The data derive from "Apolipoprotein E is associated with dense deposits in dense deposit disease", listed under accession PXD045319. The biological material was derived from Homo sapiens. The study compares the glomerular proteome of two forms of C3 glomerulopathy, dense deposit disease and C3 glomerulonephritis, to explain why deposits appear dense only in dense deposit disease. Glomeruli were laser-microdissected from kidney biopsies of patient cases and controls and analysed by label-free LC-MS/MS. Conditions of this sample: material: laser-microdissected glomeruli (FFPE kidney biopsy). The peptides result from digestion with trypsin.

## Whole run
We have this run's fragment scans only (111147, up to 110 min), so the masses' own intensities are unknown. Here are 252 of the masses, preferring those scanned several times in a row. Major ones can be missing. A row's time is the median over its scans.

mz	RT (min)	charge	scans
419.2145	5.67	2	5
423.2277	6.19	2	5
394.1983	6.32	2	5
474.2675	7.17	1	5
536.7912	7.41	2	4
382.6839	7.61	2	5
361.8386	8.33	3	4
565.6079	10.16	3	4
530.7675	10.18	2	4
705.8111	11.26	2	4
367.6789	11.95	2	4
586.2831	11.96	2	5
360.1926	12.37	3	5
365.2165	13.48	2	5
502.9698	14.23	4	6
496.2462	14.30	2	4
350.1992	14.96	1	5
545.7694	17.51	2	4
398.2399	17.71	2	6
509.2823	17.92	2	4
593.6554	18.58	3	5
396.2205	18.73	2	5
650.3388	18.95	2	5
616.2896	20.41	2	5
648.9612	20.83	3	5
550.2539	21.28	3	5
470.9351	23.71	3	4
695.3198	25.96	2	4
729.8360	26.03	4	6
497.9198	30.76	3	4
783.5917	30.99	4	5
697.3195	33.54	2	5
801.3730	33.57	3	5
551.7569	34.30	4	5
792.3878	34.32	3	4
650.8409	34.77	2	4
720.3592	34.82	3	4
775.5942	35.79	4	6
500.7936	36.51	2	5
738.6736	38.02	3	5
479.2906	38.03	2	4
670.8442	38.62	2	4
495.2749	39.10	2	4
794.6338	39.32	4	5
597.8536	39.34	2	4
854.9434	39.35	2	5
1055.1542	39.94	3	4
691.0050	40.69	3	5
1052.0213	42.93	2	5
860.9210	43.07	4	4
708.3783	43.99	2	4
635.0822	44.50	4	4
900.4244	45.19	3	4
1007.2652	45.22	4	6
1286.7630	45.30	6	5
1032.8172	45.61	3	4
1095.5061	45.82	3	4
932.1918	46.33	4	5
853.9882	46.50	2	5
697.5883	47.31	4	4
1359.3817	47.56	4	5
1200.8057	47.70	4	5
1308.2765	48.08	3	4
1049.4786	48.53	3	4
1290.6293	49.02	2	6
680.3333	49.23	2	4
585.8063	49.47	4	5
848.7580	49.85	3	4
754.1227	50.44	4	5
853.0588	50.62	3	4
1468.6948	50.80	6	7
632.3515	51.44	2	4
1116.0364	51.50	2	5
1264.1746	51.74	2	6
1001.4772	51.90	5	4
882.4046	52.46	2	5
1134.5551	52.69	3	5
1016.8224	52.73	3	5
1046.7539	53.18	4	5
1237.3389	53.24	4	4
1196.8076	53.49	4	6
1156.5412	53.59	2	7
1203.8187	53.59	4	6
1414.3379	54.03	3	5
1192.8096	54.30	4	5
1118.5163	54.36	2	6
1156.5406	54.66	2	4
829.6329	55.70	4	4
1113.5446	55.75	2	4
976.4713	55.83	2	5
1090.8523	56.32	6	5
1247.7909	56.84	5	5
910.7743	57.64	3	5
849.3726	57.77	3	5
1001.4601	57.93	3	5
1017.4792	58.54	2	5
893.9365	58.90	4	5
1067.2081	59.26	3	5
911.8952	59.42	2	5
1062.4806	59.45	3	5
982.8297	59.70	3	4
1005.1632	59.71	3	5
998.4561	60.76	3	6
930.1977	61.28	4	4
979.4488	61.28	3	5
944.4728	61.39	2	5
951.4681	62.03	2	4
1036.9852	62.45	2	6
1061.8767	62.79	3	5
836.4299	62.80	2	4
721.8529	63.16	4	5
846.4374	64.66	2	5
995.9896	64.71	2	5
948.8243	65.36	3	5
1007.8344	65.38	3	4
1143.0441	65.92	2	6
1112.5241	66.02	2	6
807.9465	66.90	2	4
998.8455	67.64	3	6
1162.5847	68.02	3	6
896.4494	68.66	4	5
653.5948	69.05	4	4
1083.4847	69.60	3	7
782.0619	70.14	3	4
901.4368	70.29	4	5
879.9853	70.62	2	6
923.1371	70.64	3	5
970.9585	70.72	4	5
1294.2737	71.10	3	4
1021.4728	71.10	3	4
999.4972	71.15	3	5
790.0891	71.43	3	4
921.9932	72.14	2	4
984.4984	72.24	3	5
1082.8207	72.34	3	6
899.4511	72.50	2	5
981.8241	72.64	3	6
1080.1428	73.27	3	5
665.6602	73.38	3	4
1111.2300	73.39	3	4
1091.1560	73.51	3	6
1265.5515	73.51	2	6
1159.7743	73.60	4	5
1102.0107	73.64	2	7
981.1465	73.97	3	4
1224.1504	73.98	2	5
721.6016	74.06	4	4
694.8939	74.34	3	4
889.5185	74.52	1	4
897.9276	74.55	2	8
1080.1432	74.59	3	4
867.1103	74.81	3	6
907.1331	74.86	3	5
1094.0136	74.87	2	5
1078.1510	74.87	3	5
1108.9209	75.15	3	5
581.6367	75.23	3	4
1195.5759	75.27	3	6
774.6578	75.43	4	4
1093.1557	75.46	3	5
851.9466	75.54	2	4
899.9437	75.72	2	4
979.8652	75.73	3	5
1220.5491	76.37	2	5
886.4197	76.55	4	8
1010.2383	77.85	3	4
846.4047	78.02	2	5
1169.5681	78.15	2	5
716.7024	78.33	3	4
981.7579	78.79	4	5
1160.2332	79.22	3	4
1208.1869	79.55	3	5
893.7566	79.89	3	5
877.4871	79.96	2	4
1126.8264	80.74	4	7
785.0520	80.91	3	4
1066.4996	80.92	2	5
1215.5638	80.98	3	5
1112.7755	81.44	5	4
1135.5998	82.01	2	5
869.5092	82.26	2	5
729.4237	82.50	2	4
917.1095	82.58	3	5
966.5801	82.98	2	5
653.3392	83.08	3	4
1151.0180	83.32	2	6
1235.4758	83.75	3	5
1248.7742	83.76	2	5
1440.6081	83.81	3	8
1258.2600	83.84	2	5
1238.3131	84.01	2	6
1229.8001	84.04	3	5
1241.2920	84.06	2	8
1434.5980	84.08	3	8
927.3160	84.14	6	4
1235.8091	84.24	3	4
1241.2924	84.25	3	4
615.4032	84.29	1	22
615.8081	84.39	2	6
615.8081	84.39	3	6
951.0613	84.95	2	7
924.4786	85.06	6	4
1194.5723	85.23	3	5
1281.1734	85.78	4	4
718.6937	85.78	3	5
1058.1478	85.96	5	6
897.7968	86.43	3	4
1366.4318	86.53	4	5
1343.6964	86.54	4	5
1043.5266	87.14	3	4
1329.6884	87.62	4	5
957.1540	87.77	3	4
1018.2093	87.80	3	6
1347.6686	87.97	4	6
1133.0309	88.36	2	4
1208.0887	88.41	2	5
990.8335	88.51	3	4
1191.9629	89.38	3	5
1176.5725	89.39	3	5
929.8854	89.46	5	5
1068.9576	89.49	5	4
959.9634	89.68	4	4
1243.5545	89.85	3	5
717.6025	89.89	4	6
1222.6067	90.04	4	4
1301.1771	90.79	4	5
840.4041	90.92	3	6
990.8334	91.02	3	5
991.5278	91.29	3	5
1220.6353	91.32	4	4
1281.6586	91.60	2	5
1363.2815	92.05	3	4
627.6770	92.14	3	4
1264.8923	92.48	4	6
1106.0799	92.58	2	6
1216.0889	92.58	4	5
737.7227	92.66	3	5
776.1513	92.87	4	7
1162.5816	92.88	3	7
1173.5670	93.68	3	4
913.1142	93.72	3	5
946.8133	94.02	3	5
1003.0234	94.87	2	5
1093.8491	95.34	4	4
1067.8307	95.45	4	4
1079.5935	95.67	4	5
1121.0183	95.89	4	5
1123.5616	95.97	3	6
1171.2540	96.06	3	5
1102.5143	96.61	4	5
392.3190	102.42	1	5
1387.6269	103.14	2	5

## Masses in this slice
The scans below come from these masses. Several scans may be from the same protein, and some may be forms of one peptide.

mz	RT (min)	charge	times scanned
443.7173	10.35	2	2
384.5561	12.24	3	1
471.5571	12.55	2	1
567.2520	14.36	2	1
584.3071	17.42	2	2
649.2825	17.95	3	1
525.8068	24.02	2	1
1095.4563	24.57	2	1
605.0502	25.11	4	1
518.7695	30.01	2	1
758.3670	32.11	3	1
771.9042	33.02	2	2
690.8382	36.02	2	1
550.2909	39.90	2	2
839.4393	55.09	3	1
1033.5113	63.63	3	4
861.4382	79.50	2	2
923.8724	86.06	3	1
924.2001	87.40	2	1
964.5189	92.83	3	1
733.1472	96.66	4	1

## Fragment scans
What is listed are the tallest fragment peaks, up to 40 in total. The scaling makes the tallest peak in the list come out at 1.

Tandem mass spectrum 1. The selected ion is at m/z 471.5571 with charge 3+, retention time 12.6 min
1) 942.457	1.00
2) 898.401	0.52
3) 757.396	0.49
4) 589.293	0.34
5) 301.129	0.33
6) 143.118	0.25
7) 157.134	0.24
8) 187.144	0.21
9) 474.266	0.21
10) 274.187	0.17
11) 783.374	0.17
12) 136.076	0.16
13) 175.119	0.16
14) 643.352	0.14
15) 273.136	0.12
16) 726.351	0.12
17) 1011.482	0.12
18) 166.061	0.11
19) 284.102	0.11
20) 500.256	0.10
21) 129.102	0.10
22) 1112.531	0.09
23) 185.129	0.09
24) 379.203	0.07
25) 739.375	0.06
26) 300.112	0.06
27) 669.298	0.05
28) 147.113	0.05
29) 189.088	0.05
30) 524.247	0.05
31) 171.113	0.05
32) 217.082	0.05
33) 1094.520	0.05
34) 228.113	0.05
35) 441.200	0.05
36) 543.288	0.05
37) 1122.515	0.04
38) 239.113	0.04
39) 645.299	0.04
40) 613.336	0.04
Top hit: YHTIN[Deamidated]GHN[Deamidated]AEVR
Probability: 99%
Protein: Heterogeneous nuclear ribonucleoproteins A2/B1 (HNRNPA2B1, P22626)
Fragment matches:
y8	898.401
y5	589.293
b2	301.129
y4	474.266
y2	274.187
y7	783.374
immonium Y	136.076
y1	175.119
a2	273.136
y6	726.351
y9	1011.482
y10	1112.531
b6-H2O	669.298
y10-H2O	1094.520
internal HT	239.113

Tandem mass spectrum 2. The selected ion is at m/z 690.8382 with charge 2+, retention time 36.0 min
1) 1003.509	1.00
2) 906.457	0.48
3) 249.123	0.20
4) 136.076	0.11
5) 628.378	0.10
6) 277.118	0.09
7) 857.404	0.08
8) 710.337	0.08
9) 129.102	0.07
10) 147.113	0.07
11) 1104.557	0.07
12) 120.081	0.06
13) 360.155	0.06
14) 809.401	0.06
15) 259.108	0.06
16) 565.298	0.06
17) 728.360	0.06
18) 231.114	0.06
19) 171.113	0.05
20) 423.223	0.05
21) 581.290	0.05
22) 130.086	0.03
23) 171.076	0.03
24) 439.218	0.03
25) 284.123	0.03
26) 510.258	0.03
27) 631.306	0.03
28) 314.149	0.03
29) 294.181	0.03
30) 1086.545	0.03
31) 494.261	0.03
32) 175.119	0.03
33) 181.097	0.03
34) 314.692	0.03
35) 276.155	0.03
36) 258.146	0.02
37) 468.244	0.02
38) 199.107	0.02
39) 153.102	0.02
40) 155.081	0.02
Top hit: EFTPPVQ[Deamidated]AAYQ[Deamidated]K
Probability: 99%
Protein: Hemoglobin subunit beta (HBB, P68871) (or a close relative)
Fragment matches:
y9	1003.509
y8	906.457
a2	249.123
immonium Y	136.076
b2	277.118
y6	710.337
y1-H2O	129.102
y1	147.113
y10	1104.557
immonium F	120.081
b3-H2O	360.155
y7	809.401
b2-H2O	259.108
internal PPVQ[Deamidated]AA	565.298
internal TP-CO	171.113
internal PPVQ[Deamidated]	423.223
y5	581.290
y1-NH3	130.086
y3	439.218
y4	510.258
internal PVQ[Deamidated]AAY	631.306
internal PPV	294.181
y10-H2O	1086.545
internal PPVQ[Deamidated]A	494.261
internal TP-H2O	181.097
y2	276.155
y2-H2O	258.146
internal PVQ[Deamidated]AA	468.244
internal TP	199.107

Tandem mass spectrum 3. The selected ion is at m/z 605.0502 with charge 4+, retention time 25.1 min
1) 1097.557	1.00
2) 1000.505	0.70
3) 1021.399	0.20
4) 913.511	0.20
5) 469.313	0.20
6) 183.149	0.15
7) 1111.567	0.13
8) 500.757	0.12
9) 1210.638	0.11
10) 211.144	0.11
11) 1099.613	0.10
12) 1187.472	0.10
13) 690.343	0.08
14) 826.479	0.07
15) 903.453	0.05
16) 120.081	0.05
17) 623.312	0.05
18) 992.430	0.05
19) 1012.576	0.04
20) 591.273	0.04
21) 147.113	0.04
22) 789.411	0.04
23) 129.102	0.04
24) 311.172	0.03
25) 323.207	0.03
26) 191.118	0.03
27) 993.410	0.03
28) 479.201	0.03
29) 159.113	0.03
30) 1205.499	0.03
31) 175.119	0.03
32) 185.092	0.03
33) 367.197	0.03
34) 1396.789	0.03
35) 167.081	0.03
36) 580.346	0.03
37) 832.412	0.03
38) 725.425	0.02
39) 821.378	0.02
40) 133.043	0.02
Top hit: M[Oxidation]ETTHSFGNPSISVSTQQPPKK
Probability: 90%
Protein: Lipoma-preferred partner (LPP, Q93052)
Fragment matches:
b9	1021.399
y8	913.511
y4	469.313
y10	1099.613
b11-H2O	1187.472
y7	826.479
immonium F	120.081
y9	1012.576
y1	147.113
y1-H2O	129.102
internal PPK	323.207
a9	993.410
b11	1205.499
y13	1396.789
y5-NH3	580.346
y6	725.425

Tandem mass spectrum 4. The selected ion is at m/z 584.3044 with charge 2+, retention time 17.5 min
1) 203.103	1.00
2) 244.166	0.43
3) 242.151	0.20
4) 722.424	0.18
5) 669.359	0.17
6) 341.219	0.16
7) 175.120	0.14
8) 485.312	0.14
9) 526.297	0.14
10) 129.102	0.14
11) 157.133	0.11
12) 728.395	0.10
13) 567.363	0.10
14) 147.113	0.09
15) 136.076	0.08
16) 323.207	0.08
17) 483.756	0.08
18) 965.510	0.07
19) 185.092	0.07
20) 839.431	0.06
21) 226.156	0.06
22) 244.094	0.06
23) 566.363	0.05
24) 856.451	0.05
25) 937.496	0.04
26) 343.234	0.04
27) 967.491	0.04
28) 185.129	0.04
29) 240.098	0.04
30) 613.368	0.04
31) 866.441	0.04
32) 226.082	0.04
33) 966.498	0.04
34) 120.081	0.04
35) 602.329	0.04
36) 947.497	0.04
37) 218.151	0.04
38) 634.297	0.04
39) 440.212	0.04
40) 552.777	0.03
Top hit: ENPVKGSPGVPS
Probability: 75%
Protein: Corneodesmosin (CDSN, Q15517), a common contaminant, if the peptide is right
Fragment matches:
y2	203.103
y8	728.395
b10	965.510
y2-H2O	185.092
b2	244.094
b9	866.441
b2-H2O	226.082
b10-H2O	947.497
b4	440.212

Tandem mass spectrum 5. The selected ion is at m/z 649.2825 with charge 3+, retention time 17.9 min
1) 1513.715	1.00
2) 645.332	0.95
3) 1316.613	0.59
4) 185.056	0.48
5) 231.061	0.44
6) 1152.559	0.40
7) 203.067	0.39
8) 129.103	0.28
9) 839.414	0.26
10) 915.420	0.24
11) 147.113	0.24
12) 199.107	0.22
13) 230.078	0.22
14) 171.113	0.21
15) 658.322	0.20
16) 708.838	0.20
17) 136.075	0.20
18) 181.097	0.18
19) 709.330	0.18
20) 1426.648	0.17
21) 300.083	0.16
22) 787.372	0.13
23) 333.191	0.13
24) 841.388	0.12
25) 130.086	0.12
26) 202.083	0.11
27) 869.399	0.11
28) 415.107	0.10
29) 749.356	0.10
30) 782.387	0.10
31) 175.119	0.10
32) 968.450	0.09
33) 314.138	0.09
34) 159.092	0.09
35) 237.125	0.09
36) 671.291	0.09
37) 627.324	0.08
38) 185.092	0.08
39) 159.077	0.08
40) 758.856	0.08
Top hit: N[Deamidated]DSDPTYGQQGHPNTWK
Probability: 95%
Protein: Lipoma-preferred partner (LPP, Q93052)
Fragment matches:
y13	1513.715
y5	645.332
b2	231.061
y10	1152.559
a2	203.067
y1-H2O	129.103
y7	839.414
y1	147.113
internal PT	199.107
internal PT-CO	171.113
y11²⁺	658.322
y12²⁺	708.838
immonium Y	136.075
internal PT-H2O	181.097
b3-H2O	300.083
y2	333.191
y1-NH3	130.086
b4-H2O	415.107
y6	782.387
immonium W	159.092
y5-H2O	627.324

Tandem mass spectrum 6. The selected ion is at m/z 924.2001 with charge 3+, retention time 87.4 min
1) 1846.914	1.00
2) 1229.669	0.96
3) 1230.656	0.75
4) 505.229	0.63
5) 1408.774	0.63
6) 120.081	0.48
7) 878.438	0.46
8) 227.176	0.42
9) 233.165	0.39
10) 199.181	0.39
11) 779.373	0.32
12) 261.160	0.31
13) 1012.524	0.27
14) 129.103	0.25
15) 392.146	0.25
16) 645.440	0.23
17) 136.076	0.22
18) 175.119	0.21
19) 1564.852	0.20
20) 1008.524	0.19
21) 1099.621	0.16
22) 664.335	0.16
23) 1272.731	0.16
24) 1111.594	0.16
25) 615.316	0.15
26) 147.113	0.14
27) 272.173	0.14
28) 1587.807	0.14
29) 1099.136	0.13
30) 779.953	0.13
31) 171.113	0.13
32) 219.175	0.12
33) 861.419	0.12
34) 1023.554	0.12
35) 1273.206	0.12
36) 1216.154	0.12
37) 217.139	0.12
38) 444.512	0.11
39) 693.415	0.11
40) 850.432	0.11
Top hit: LLLFSPSVVHLGVPLSVGVQLQ[Deamidated]DVPR
Probability: 80%
Alternative assignments: LLLFSPSVVHLGVPLSVGVQ[Deamidated]LQDVPR 5%
Localization is not certain.
Protein: Complement C4-B (C4B, P0C0L5) (or a close relative)
Fragment matches (top candidate):
y13	1408.774
immonium F	120.081
b2	227.176
a2	199.181
y9	1012.524
y1	175.119
y15	1564.852
y24²⁺	1272.731
y10	1111.594
y5	615.316
y2	272.173
y21²⁺	1099.136
y23²⁺	1216.154

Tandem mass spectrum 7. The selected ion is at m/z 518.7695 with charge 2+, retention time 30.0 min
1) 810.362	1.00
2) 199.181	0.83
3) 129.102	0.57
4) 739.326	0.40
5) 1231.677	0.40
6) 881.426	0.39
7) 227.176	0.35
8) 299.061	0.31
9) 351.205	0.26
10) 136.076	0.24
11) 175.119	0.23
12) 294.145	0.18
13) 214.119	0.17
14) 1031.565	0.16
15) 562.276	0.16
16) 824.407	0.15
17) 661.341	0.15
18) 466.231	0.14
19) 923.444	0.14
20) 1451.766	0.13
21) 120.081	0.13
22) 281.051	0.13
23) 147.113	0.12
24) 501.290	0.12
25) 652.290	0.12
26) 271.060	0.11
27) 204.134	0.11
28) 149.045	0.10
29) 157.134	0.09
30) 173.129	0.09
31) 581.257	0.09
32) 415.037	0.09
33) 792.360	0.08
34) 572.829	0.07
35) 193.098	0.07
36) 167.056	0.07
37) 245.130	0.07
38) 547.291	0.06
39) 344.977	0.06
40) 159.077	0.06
Top hit: LLASADDFGK
Probability: 99%
Protein: Echinoderm microtubule-associated protein-like 2 (EML2, O95834)
Fragment matches:
y8	810.362
a2	199.181
y1-H2O	129.102
y7	739.326
b2	227.176
y3	351.205
y4	466.231
y9	923.444
immonium F	120.081
y1	147.113
y6	652.290
y2	204.134
y5	581.257
y8-H2O	792.360
internal AS	159.077

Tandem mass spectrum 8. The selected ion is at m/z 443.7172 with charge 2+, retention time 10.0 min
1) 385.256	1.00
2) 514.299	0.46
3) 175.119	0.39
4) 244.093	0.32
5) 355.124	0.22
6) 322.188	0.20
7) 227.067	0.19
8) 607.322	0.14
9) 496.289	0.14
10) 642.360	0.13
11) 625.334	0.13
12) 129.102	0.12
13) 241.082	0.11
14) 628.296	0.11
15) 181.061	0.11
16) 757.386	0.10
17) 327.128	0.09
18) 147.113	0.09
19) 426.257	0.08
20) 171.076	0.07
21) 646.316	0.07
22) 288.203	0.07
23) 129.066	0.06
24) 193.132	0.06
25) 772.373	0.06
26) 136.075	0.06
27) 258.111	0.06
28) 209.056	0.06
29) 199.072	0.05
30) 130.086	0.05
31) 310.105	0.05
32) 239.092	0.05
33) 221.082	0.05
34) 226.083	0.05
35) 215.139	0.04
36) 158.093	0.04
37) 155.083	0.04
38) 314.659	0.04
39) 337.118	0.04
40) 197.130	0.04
Top hit: EDQEPIR
Probability: 99%
Protein: Myelin transcription factor 1-like protein (MYT1L, Q9UL68)
Fragment matches:
y3	385.256
y4	514.299
y1	175.119
internal DQ	244.093
b3-H2O	355.124
b2-H2O	227.067
y4-H2O	496.289
y5	642.360
y5-NH3	625.334
y6	757.386
y2	288.203
internal QE	258.111
y1-NH3	158.093

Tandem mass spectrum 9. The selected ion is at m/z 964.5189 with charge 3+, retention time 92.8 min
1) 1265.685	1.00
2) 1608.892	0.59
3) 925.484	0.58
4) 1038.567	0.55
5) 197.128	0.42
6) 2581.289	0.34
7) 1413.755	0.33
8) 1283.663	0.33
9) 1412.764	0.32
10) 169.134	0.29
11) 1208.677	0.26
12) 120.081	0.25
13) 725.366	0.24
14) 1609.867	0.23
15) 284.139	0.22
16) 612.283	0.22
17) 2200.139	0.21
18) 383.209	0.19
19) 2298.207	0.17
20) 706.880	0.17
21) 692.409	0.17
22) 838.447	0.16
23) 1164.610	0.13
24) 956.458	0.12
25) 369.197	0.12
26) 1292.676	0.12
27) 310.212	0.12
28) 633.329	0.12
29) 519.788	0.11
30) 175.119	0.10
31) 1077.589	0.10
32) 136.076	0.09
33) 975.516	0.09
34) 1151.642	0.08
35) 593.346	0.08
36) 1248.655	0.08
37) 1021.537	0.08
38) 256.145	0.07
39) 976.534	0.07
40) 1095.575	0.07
Top hit: VPIPWVSGTSASTPVFGGILSLINEH[Carbamidomethyl]R
Probability: 90%
Protein: Tripeptidyl-peptidase 1 (TPP1, O14773)
Fragment matches:
y11	1265.685
y14	1608.892
y7	925.484
y8	1038.567
b2	197.128
y12 13C	1413.755
b13	1283.663
y12	1412.764
a2	169.134
y10	1208.677
immonium F	120.081
y5	725.366
internal PW	284.139
y4	612.283
y21	2200.139
internal PWV	383.209
y12²⁺	706.880
b6	692.409
y6	838.447
b12-H2O	1164.610
y2	369.197
b3	310.212
y8²⁺	519.788
y1	175.119
b11-H2O	1077.589
y9	1151.642
b5	593.346
y11-NH3	1248.655
y8-NH3	1021.537
internal PW-CO	256.145
b11	1095.575

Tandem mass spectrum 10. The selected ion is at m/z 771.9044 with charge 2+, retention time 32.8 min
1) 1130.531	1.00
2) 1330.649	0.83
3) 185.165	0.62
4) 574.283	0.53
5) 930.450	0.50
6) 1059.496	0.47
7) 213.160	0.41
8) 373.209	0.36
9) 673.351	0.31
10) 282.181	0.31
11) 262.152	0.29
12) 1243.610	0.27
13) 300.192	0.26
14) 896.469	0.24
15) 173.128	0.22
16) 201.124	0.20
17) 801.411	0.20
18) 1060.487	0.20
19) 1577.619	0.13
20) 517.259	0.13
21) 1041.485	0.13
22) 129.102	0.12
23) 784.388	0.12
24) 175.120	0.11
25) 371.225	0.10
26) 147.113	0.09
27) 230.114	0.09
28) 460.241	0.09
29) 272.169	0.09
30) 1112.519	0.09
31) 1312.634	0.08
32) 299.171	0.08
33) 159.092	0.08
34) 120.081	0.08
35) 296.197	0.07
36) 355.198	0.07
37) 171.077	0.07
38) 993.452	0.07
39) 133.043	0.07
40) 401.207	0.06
Top hit: VLSLAQ[Deamidated]EQVGGSPEK
Probability: 99%
Protein: Complement C4-B (C4B, P0C0L5) (or a close relative)
Fragment matches:
y11	1130.531
y13	1330.649
a2	185.165
y6	574.283
y9	930.450
y10	1059.496
b2	213.160
y3	373.209
y7	673.351
b3-H2O	282.181
y12	1243.610
b3	300.192
internal LS-CO	173.128
internal LS	201.124
y8	801.411
y5	517.259
y10-H2O	1041.485
y1-H2O	129.102
y8-NH3	784.388
y1	147.113
y4	460.241
y11-H2O	1112.519
y13-H2O	1312.634
y3-H2O	355.198
y8²⁺	401.207

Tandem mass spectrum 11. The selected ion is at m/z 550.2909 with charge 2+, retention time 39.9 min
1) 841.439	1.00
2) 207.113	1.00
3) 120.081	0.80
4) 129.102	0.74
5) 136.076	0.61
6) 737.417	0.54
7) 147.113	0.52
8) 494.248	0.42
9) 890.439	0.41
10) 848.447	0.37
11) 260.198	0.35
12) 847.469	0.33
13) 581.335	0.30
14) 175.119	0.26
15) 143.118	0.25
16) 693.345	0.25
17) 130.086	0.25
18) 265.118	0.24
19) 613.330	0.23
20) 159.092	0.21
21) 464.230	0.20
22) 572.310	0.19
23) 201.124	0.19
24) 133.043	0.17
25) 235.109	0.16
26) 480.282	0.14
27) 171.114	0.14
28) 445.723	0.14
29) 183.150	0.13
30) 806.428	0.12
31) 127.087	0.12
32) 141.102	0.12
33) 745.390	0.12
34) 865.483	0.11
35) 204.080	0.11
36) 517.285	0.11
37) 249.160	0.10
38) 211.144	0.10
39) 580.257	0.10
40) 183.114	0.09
Top hit: SFQGVTGYLK
Probability: 99%
Protein: Atrial natriuretic peptide receptor 1 (NPR1, P16066)
Fragment matches:
a2	207.113
immonium F	120.081
y1-H2O	129.102
immonium Y	136.076
y7	737.417
y1	147.113
y8-NH3	848.447
y2	260.198
y8-H2O	847.469
y5	581.335
y1-NH3	130.086
internal VT	201.124
b2	235.109
y4	480.282
y8	865.483
internal VT-H2O	183.114

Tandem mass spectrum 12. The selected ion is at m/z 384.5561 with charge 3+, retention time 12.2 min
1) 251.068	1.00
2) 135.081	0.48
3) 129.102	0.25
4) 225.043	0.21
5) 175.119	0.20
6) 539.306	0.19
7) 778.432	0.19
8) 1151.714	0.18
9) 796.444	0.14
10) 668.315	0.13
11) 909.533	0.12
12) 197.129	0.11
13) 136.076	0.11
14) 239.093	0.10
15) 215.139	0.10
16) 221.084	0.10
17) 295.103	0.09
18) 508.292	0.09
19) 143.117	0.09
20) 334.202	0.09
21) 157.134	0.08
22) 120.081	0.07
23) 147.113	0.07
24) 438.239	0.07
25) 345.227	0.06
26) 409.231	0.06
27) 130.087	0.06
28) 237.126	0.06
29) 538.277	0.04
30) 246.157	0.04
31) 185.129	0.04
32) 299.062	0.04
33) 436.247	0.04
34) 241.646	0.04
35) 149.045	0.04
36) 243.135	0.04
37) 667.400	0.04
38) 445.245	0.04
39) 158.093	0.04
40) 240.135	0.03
Top hit: ELIEKGHGIR
Probability: 99%
Protein: Desmoplakin (DSP, P15924)
Fragment matches:
y1	175.119
y5	539.306
y7-H2O	778.432
y7	796.444
y8	909.533
a2	215.139
y6²⁺	334.202
y3	345.227
y4²⁺	241.646
b2	243.135
y6	667.400
y1-NH3	158.093

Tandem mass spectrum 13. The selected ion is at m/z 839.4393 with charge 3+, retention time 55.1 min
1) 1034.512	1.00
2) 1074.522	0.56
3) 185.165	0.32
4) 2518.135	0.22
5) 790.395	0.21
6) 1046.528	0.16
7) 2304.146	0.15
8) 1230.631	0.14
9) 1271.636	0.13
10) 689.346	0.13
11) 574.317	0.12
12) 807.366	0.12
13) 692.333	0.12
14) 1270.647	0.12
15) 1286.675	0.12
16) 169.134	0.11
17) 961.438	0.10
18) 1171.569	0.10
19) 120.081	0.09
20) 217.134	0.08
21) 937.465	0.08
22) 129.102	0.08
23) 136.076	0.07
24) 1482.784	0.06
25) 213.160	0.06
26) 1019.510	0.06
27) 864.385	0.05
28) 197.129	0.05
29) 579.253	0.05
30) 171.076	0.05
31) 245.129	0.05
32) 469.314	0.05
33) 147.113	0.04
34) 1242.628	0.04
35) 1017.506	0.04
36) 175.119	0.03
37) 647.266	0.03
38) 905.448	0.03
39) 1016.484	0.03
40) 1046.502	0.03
Top hit: VIPSQEHLN[Deamidated]GPLPVPFTN[Deamidated]GEIQK
Probability: 80%
Alternative assignments: VIPSQ[Deamidated]EHLNGPLPVPFTN[Deamidated]GEIQK 5%
Localization is not certain.
Protein: Na(+)/H(+) exchange regulatory cofactor NHE-RF1 (NHERF1, O14745)
Fragment matches (top candidate):
y9	1034.512
a2	185.165
y7	790.395
y21	2304.146
y11	1230.631
y6	689.346
y5	574.317
internal PSQEHL	692.333
b12	1286.675
internal PV-CO	169.134
immonium F	120.081
internal PF-CO	217.134
y8	937.465
y1-H2O	129.102
b14	1482.784
b2	213.160
b9	1019.510
internal PV	197.129
internal PSQEH	579.253
internal PF	245.129
y1	147.113
y9-NH3	1017.506
internal PFTN[Deamidated]GE	647.266

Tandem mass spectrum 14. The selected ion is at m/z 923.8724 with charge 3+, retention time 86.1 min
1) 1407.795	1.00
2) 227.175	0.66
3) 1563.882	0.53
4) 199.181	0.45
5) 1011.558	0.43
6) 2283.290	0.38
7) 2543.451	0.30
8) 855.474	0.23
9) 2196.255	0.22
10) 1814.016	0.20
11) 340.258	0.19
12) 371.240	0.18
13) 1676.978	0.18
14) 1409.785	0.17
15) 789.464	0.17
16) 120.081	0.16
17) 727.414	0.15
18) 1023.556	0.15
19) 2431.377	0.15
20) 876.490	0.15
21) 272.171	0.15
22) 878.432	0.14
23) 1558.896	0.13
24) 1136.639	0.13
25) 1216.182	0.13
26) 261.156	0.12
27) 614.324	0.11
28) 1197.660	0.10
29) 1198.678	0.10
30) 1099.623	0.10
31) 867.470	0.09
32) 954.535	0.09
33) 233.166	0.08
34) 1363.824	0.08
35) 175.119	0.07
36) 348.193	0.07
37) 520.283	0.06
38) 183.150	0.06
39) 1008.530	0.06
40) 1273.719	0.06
Top hit: LLLFSPSVVHLGVPLSVGVQLQDVPR
Probability: 99%
Protein: Complement C4-B (C4B, P0C0L5) (or a close relative)
Fragment matches:
y13	1407.795
b2	227.175
y15	1563.882
a2	199.181
y9	1011.558
y22	2283.290
y24	2543.451
y7	855.474
y21	2196.255
y17	1814.016
b3	340.258
y3	371.240
y16	1676.978
immonium F	120.081
y6	727.414
y2	272.171
y5	614.324
y11	1197.660
y8	954.535
y1	175.119
internal LFS	348.193

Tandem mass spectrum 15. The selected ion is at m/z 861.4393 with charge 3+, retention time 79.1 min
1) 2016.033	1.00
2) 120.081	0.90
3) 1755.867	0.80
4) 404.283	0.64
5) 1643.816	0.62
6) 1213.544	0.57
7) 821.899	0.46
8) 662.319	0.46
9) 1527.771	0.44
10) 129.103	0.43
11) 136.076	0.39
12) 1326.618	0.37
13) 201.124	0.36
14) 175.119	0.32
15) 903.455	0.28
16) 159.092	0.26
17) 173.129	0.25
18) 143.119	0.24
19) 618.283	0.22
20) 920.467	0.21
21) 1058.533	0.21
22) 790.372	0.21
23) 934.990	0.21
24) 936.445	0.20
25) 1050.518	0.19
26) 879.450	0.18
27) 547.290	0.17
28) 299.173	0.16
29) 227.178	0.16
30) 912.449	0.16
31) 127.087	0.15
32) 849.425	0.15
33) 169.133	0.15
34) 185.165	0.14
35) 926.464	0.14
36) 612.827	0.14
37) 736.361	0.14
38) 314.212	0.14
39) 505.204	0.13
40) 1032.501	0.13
Top hit: unknown
A peptide near this m/z would explain some peaks: YPPPAVESDAADIVFLIDSSEGVRPDGFAHIR, charge 4, m/z 860.93; its peaks: y1 175.119, b12 1213.544, b13 1326.618, y14 1527.771, y16 1755.867, y18 2016.033

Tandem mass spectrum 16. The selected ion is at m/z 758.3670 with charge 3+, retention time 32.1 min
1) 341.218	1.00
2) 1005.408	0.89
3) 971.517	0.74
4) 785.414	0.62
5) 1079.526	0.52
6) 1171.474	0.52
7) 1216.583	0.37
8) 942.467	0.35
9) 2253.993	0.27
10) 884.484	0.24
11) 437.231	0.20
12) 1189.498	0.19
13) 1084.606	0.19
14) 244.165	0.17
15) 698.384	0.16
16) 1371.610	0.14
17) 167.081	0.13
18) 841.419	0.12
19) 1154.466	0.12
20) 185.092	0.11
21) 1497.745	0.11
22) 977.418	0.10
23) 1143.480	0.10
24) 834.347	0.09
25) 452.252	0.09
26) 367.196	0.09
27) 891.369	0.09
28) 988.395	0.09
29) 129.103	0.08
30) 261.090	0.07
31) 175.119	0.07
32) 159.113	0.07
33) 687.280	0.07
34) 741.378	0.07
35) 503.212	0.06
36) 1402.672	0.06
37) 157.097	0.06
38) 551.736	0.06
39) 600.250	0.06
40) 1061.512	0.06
Top hit: METTHSFGNPSISVSTQQPPK
Probability: 99%
Protein: Lipoma-preferred partner (LPP, Q93052)
Fragment matches:
y3	341.218
b9	1005.408
y9	971.517
y7	785.414
b11-H2O	1171.474
y8	884.484
b11	1189.498
y10	1084.606
y2	244.165
y6	698.384
b13-H2O	1371.610
internal PS-H2O	167.081
internal PS	185.092
a9	977.418
b7	834.347
y4-NH3	452.252
b8	891.369
b9-NH3	988.395
y1-H2O	129.103
b2	261.090
b6	687.280
b9²⁺	503.212
internal PS-CO	157.097
b10²⁺	551.736
b5	600.250

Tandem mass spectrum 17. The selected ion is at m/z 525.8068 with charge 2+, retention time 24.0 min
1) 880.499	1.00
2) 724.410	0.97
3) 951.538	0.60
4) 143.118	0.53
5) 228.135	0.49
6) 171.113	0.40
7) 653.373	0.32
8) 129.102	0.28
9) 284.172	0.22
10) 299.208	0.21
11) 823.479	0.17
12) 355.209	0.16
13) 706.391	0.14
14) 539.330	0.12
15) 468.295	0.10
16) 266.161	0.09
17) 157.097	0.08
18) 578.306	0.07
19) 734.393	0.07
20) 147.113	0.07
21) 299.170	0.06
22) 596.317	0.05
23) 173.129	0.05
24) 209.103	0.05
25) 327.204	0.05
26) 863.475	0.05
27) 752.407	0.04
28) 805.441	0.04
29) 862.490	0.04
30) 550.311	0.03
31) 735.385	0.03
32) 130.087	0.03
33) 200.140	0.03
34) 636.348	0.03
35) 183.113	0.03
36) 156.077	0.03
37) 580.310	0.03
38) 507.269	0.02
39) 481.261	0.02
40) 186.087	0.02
Top hit: VAGVANALAHK
Probability: 99%
Protein: Hemoglobin subunit beta (HBB, P68871) (or a close relative)
Fragment matches:
y9	880.499
y7	724.410
y10	951.538
a2	143.118
b3	228.135
b2	171.113
y6	653.373
y1-H2O	129.102
y2	284.172
a4	299.208
y8	823.479
y3	355.209
y5	539.330
y4	468.295
y2-H2O	266.161
internal GV	157.097
y1	147.113
internal NAL	299.170
internal AH	209.103
b4	327.204
y9-NH3	863.475
y1-NH3	130.087
a3	200.140
y6-NH3	636.348
internal AN	186.087

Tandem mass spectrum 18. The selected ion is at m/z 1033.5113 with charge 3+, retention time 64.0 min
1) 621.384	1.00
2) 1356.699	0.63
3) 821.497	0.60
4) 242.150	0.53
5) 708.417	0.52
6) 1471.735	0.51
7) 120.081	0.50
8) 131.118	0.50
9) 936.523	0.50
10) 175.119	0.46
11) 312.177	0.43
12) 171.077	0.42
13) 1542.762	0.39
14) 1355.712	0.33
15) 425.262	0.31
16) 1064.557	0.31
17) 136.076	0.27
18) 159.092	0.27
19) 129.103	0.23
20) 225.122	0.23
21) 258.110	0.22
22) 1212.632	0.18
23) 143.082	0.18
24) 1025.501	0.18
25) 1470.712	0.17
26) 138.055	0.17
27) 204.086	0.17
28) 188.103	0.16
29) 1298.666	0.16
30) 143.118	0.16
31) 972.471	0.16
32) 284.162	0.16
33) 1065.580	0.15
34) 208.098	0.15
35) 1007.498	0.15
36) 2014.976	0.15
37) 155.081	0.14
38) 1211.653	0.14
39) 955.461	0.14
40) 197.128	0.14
Top hit: LQETSNWLLSQQQADGSFQ[Deamidated]DLSPVIHR
Probability: 95%
Protein: Complement C4-B (C4B, P0C0L5)
Fragment matches:
y5	621.384
y12	1356.699
y7	821.497
b2	242.150
y6	708.417
y13	1471.735
immonium F	120.081
y8	936.523
y1	175.119
y2	312.177
y14	1542.762
y3	425.262
immonium W	159.092
b2-NH3	225.122
internal QE	258.110
y10	1212.632
b8	972.471
internal SPV	284.162
y9	1065.580
y18²⁺	1007.498
b8-NH3	955.461
internal PV	197.128

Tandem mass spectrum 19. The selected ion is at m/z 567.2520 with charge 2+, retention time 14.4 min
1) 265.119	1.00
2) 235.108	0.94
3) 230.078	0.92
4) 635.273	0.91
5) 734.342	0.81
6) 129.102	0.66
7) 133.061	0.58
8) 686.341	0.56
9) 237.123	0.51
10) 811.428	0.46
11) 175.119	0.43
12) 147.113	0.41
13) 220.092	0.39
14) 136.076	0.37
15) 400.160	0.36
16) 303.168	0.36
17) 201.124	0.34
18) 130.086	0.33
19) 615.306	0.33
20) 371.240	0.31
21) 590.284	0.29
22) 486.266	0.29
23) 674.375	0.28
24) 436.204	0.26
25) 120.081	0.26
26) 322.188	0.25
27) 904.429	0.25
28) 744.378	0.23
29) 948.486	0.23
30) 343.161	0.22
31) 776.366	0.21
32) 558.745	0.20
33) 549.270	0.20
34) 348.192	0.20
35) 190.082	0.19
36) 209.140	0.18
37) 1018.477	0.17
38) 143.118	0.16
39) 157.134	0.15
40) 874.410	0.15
Top hit: DFHVHC[Carbamidomethyl]YR
Probability: 99%
Protein: Lipoma-preferred partner (LPP, Q93052)
Fragment matches:
a2	235.108
y4	635.273
y5	734.342
y1	175.119
immonium Y	136.076
b3	400.160
y6²⁺	436.204
immonium F	120.081
y7	1018.477

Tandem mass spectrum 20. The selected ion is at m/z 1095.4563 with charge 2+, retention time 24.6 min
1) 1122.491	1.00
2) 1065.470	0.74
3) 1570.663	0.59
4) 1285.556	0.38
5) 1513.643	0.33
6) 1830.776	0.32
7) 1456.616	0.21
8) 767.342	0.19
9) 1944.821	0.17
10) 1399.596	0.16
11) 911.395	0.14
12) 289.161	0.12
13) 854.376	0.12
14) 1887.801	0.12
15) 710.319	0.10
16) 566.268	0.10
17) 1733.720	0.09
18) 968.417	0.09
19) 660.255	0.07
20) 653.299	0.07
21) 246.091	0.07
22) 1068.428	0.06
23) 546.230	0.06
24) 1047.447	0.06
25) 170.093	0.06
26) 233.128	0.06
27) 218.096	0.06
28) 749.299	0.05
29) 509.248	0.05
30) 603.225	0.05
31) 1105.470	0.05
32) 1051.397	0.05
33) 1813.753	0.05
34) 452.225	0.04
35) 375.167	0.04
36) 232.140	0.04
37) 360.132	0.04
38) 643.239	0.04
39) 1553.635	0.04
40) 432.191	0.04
Top hit: NMGGPYGGGNYGPGGSGGSGGYGGR
Probability: 99%
Protein: Heterogeneous nuclear ribonucleoproteins A2/B1 (HNRNPA2B1, P22626)
Fragment matches:
y14	1122.491
y13	1065.470
y19	1570.663
y15	1285.556
y18	1513.643
y21	1830.776
y17	1456.616
y9	767.342
y23	1944.821
y16	1399.596
y11	911.395
y3	289.161
y10	854.376
y22	1887.801
y8	710.319
y6	566.268
y20	1733.720
y12	968.417
y7	653.299
b2	246.091
b11	1068.428
internal PYGGGN	546.230
a2	218.096
y5	509.248
b6-NH3	603.225
y14-NH3	1105.470
b11-NH3	1051.397
y21-NH3	1813.753
y4	452.225
internal GGPY	375.167
y2	232.140
b4	360.132
y19-NH3	1553.635

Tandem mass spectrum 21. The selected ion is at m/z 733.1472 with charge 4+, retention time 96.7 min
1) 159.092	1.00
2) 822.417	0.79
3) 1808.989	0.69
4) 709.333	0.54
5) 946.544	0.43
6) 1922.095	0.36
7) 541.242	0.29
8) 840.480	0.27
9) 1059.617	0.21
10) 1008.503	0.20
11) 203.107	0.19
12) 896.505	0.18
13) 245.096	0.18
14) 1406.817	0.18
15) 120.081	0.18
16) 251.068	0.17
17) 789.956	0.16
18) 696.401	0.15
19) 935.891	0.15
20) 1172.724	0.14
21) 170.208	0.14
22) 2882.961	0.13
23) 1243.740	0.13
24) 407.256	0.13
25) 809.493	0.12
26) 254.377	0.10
Top hit: PM[Oxidation]PQAPALWIETTAYALLHLLLHEGK
Probability: 70%
Alternative assignments: P[Oxidation]MPQAPALWIETTAYALLHLLLHEGK 30%
Localization is not certain.
Protein: Complement C4-B (C4B, P0C0L5) (or a close relative)
Fragment matches (top candidate):
immonium W	159.092
b8	822.417
y16	1808.989
b7	709.333
y8	946.544
y17	1922.095
b5	541.242
y15²⁺	840.480
y9	1059.617
b9	1008.503
b2	245.096
y12	1406.817
y14²⁺	789.956
y6	696.401
y10	1172.724
y11	1243.740
y7	809.493

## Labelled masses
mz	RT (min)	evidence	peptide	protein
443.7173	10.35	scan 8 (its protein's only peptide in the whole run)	EDQEPIR	MYT1L (rests on one peptide)
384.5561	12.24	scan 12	ELIEKGHGIR	DSP
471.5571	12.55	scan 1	YHTIN[Deamidated]GHN[Deamidated]AEVR	HNRNPA2B1
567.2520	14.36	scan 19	DFHVHC[Carbamidomethyl]YR	LPP
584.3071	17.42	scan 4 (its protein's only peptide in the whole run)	ENPVKGSPGVPS (uncertain)	CDSN, a contaminant, if the peptide is right (rests on one peptide)
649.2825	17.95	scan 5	N[Deamidated]DSDPTYGQQGHPNTWK	LPP
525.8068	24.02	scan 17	VAGVANALAHK	HBB (or a close relative)
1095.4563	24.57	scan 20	NMGGPYGGGNYGPGGSGGSGGYGGR	HNRNPA2B1
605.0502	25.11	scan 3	M[Oxidation]ETTHSFGNPSISVSTQQPPKK	LPP
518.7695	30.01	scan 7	LLASADDFGK	EML2
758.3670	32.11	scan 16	METTHSFGNPSISVSTQQPPK	LPP
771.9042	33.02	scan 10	VLSLAQ[Deamidated]EQVGGSPEK	C4B (or a close relative)
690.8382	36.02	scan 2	EFTPPVQ[Deamidated]AAYQ[Deamidated]K	HBB (or a close relative)
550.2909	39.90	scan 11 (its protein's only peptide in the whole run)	SFQGVTGYLK	NPR1 (rests on one peptide)
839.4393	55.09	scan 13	VIPSQEHLN[Deamidated]GPLPVPFTN[Deamidated]GEIQK (site uncertain)	NHERF1
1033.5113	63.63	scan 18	LQETSNWLLSQQQADGSFQ[Deamidated]DLSPVIHR	C4B
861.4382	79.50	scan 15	unassigned	-
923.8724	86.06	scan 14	LLLFSPSVVHLGVPLSVGVQLQDVPR	C4B (or a close relative)
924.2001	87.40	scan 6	LLLFSPSVVHLGVPLSVGVQLQ[Deamidated]DVPR (site uncertain)	C4B (or a close relative)
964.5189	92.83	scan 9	VPIPWVSGTSASTPVFGGILSLINEH[Carbamidomethyl]R	TPP1
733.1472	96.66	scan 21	PM[Oxidation]PQAPALWIETTAYALLHLLLHEGK (site uncertain)	C4B (or a close relative)

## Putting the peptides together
- Scans 1 and 20: 2 peptides of Heterogeneous nuclear ribonucleoproteins A2/B1 (HNRNPA2B1, P22626). These scans cover residues 174-185 and 326-350 of its 353 residues.
- Scans 2 and 17: 2 peptides of Hemoglobin subunit beta (HBB, P68871). These scans cover residues 122-133 and 135-145 of its 147 residues. 1 of the peptides could also come from a close relative.
- Scans 3, 5, 16 and 19: 4 peptides of Lipoma-preferred partner (LPP, Q93052). These scans cover residues 23-44, 311-327 and 561-568 of its 612 residues.
- Scans 6, 10, 14, 18 and 21: 4 peptides of Complement C4-B (C4B, P0C0L5). These scans cover residues 23-48, 1085-1126 and 1253-1278 of its 1744 residues. 3 of the peptides could also come from a close relative.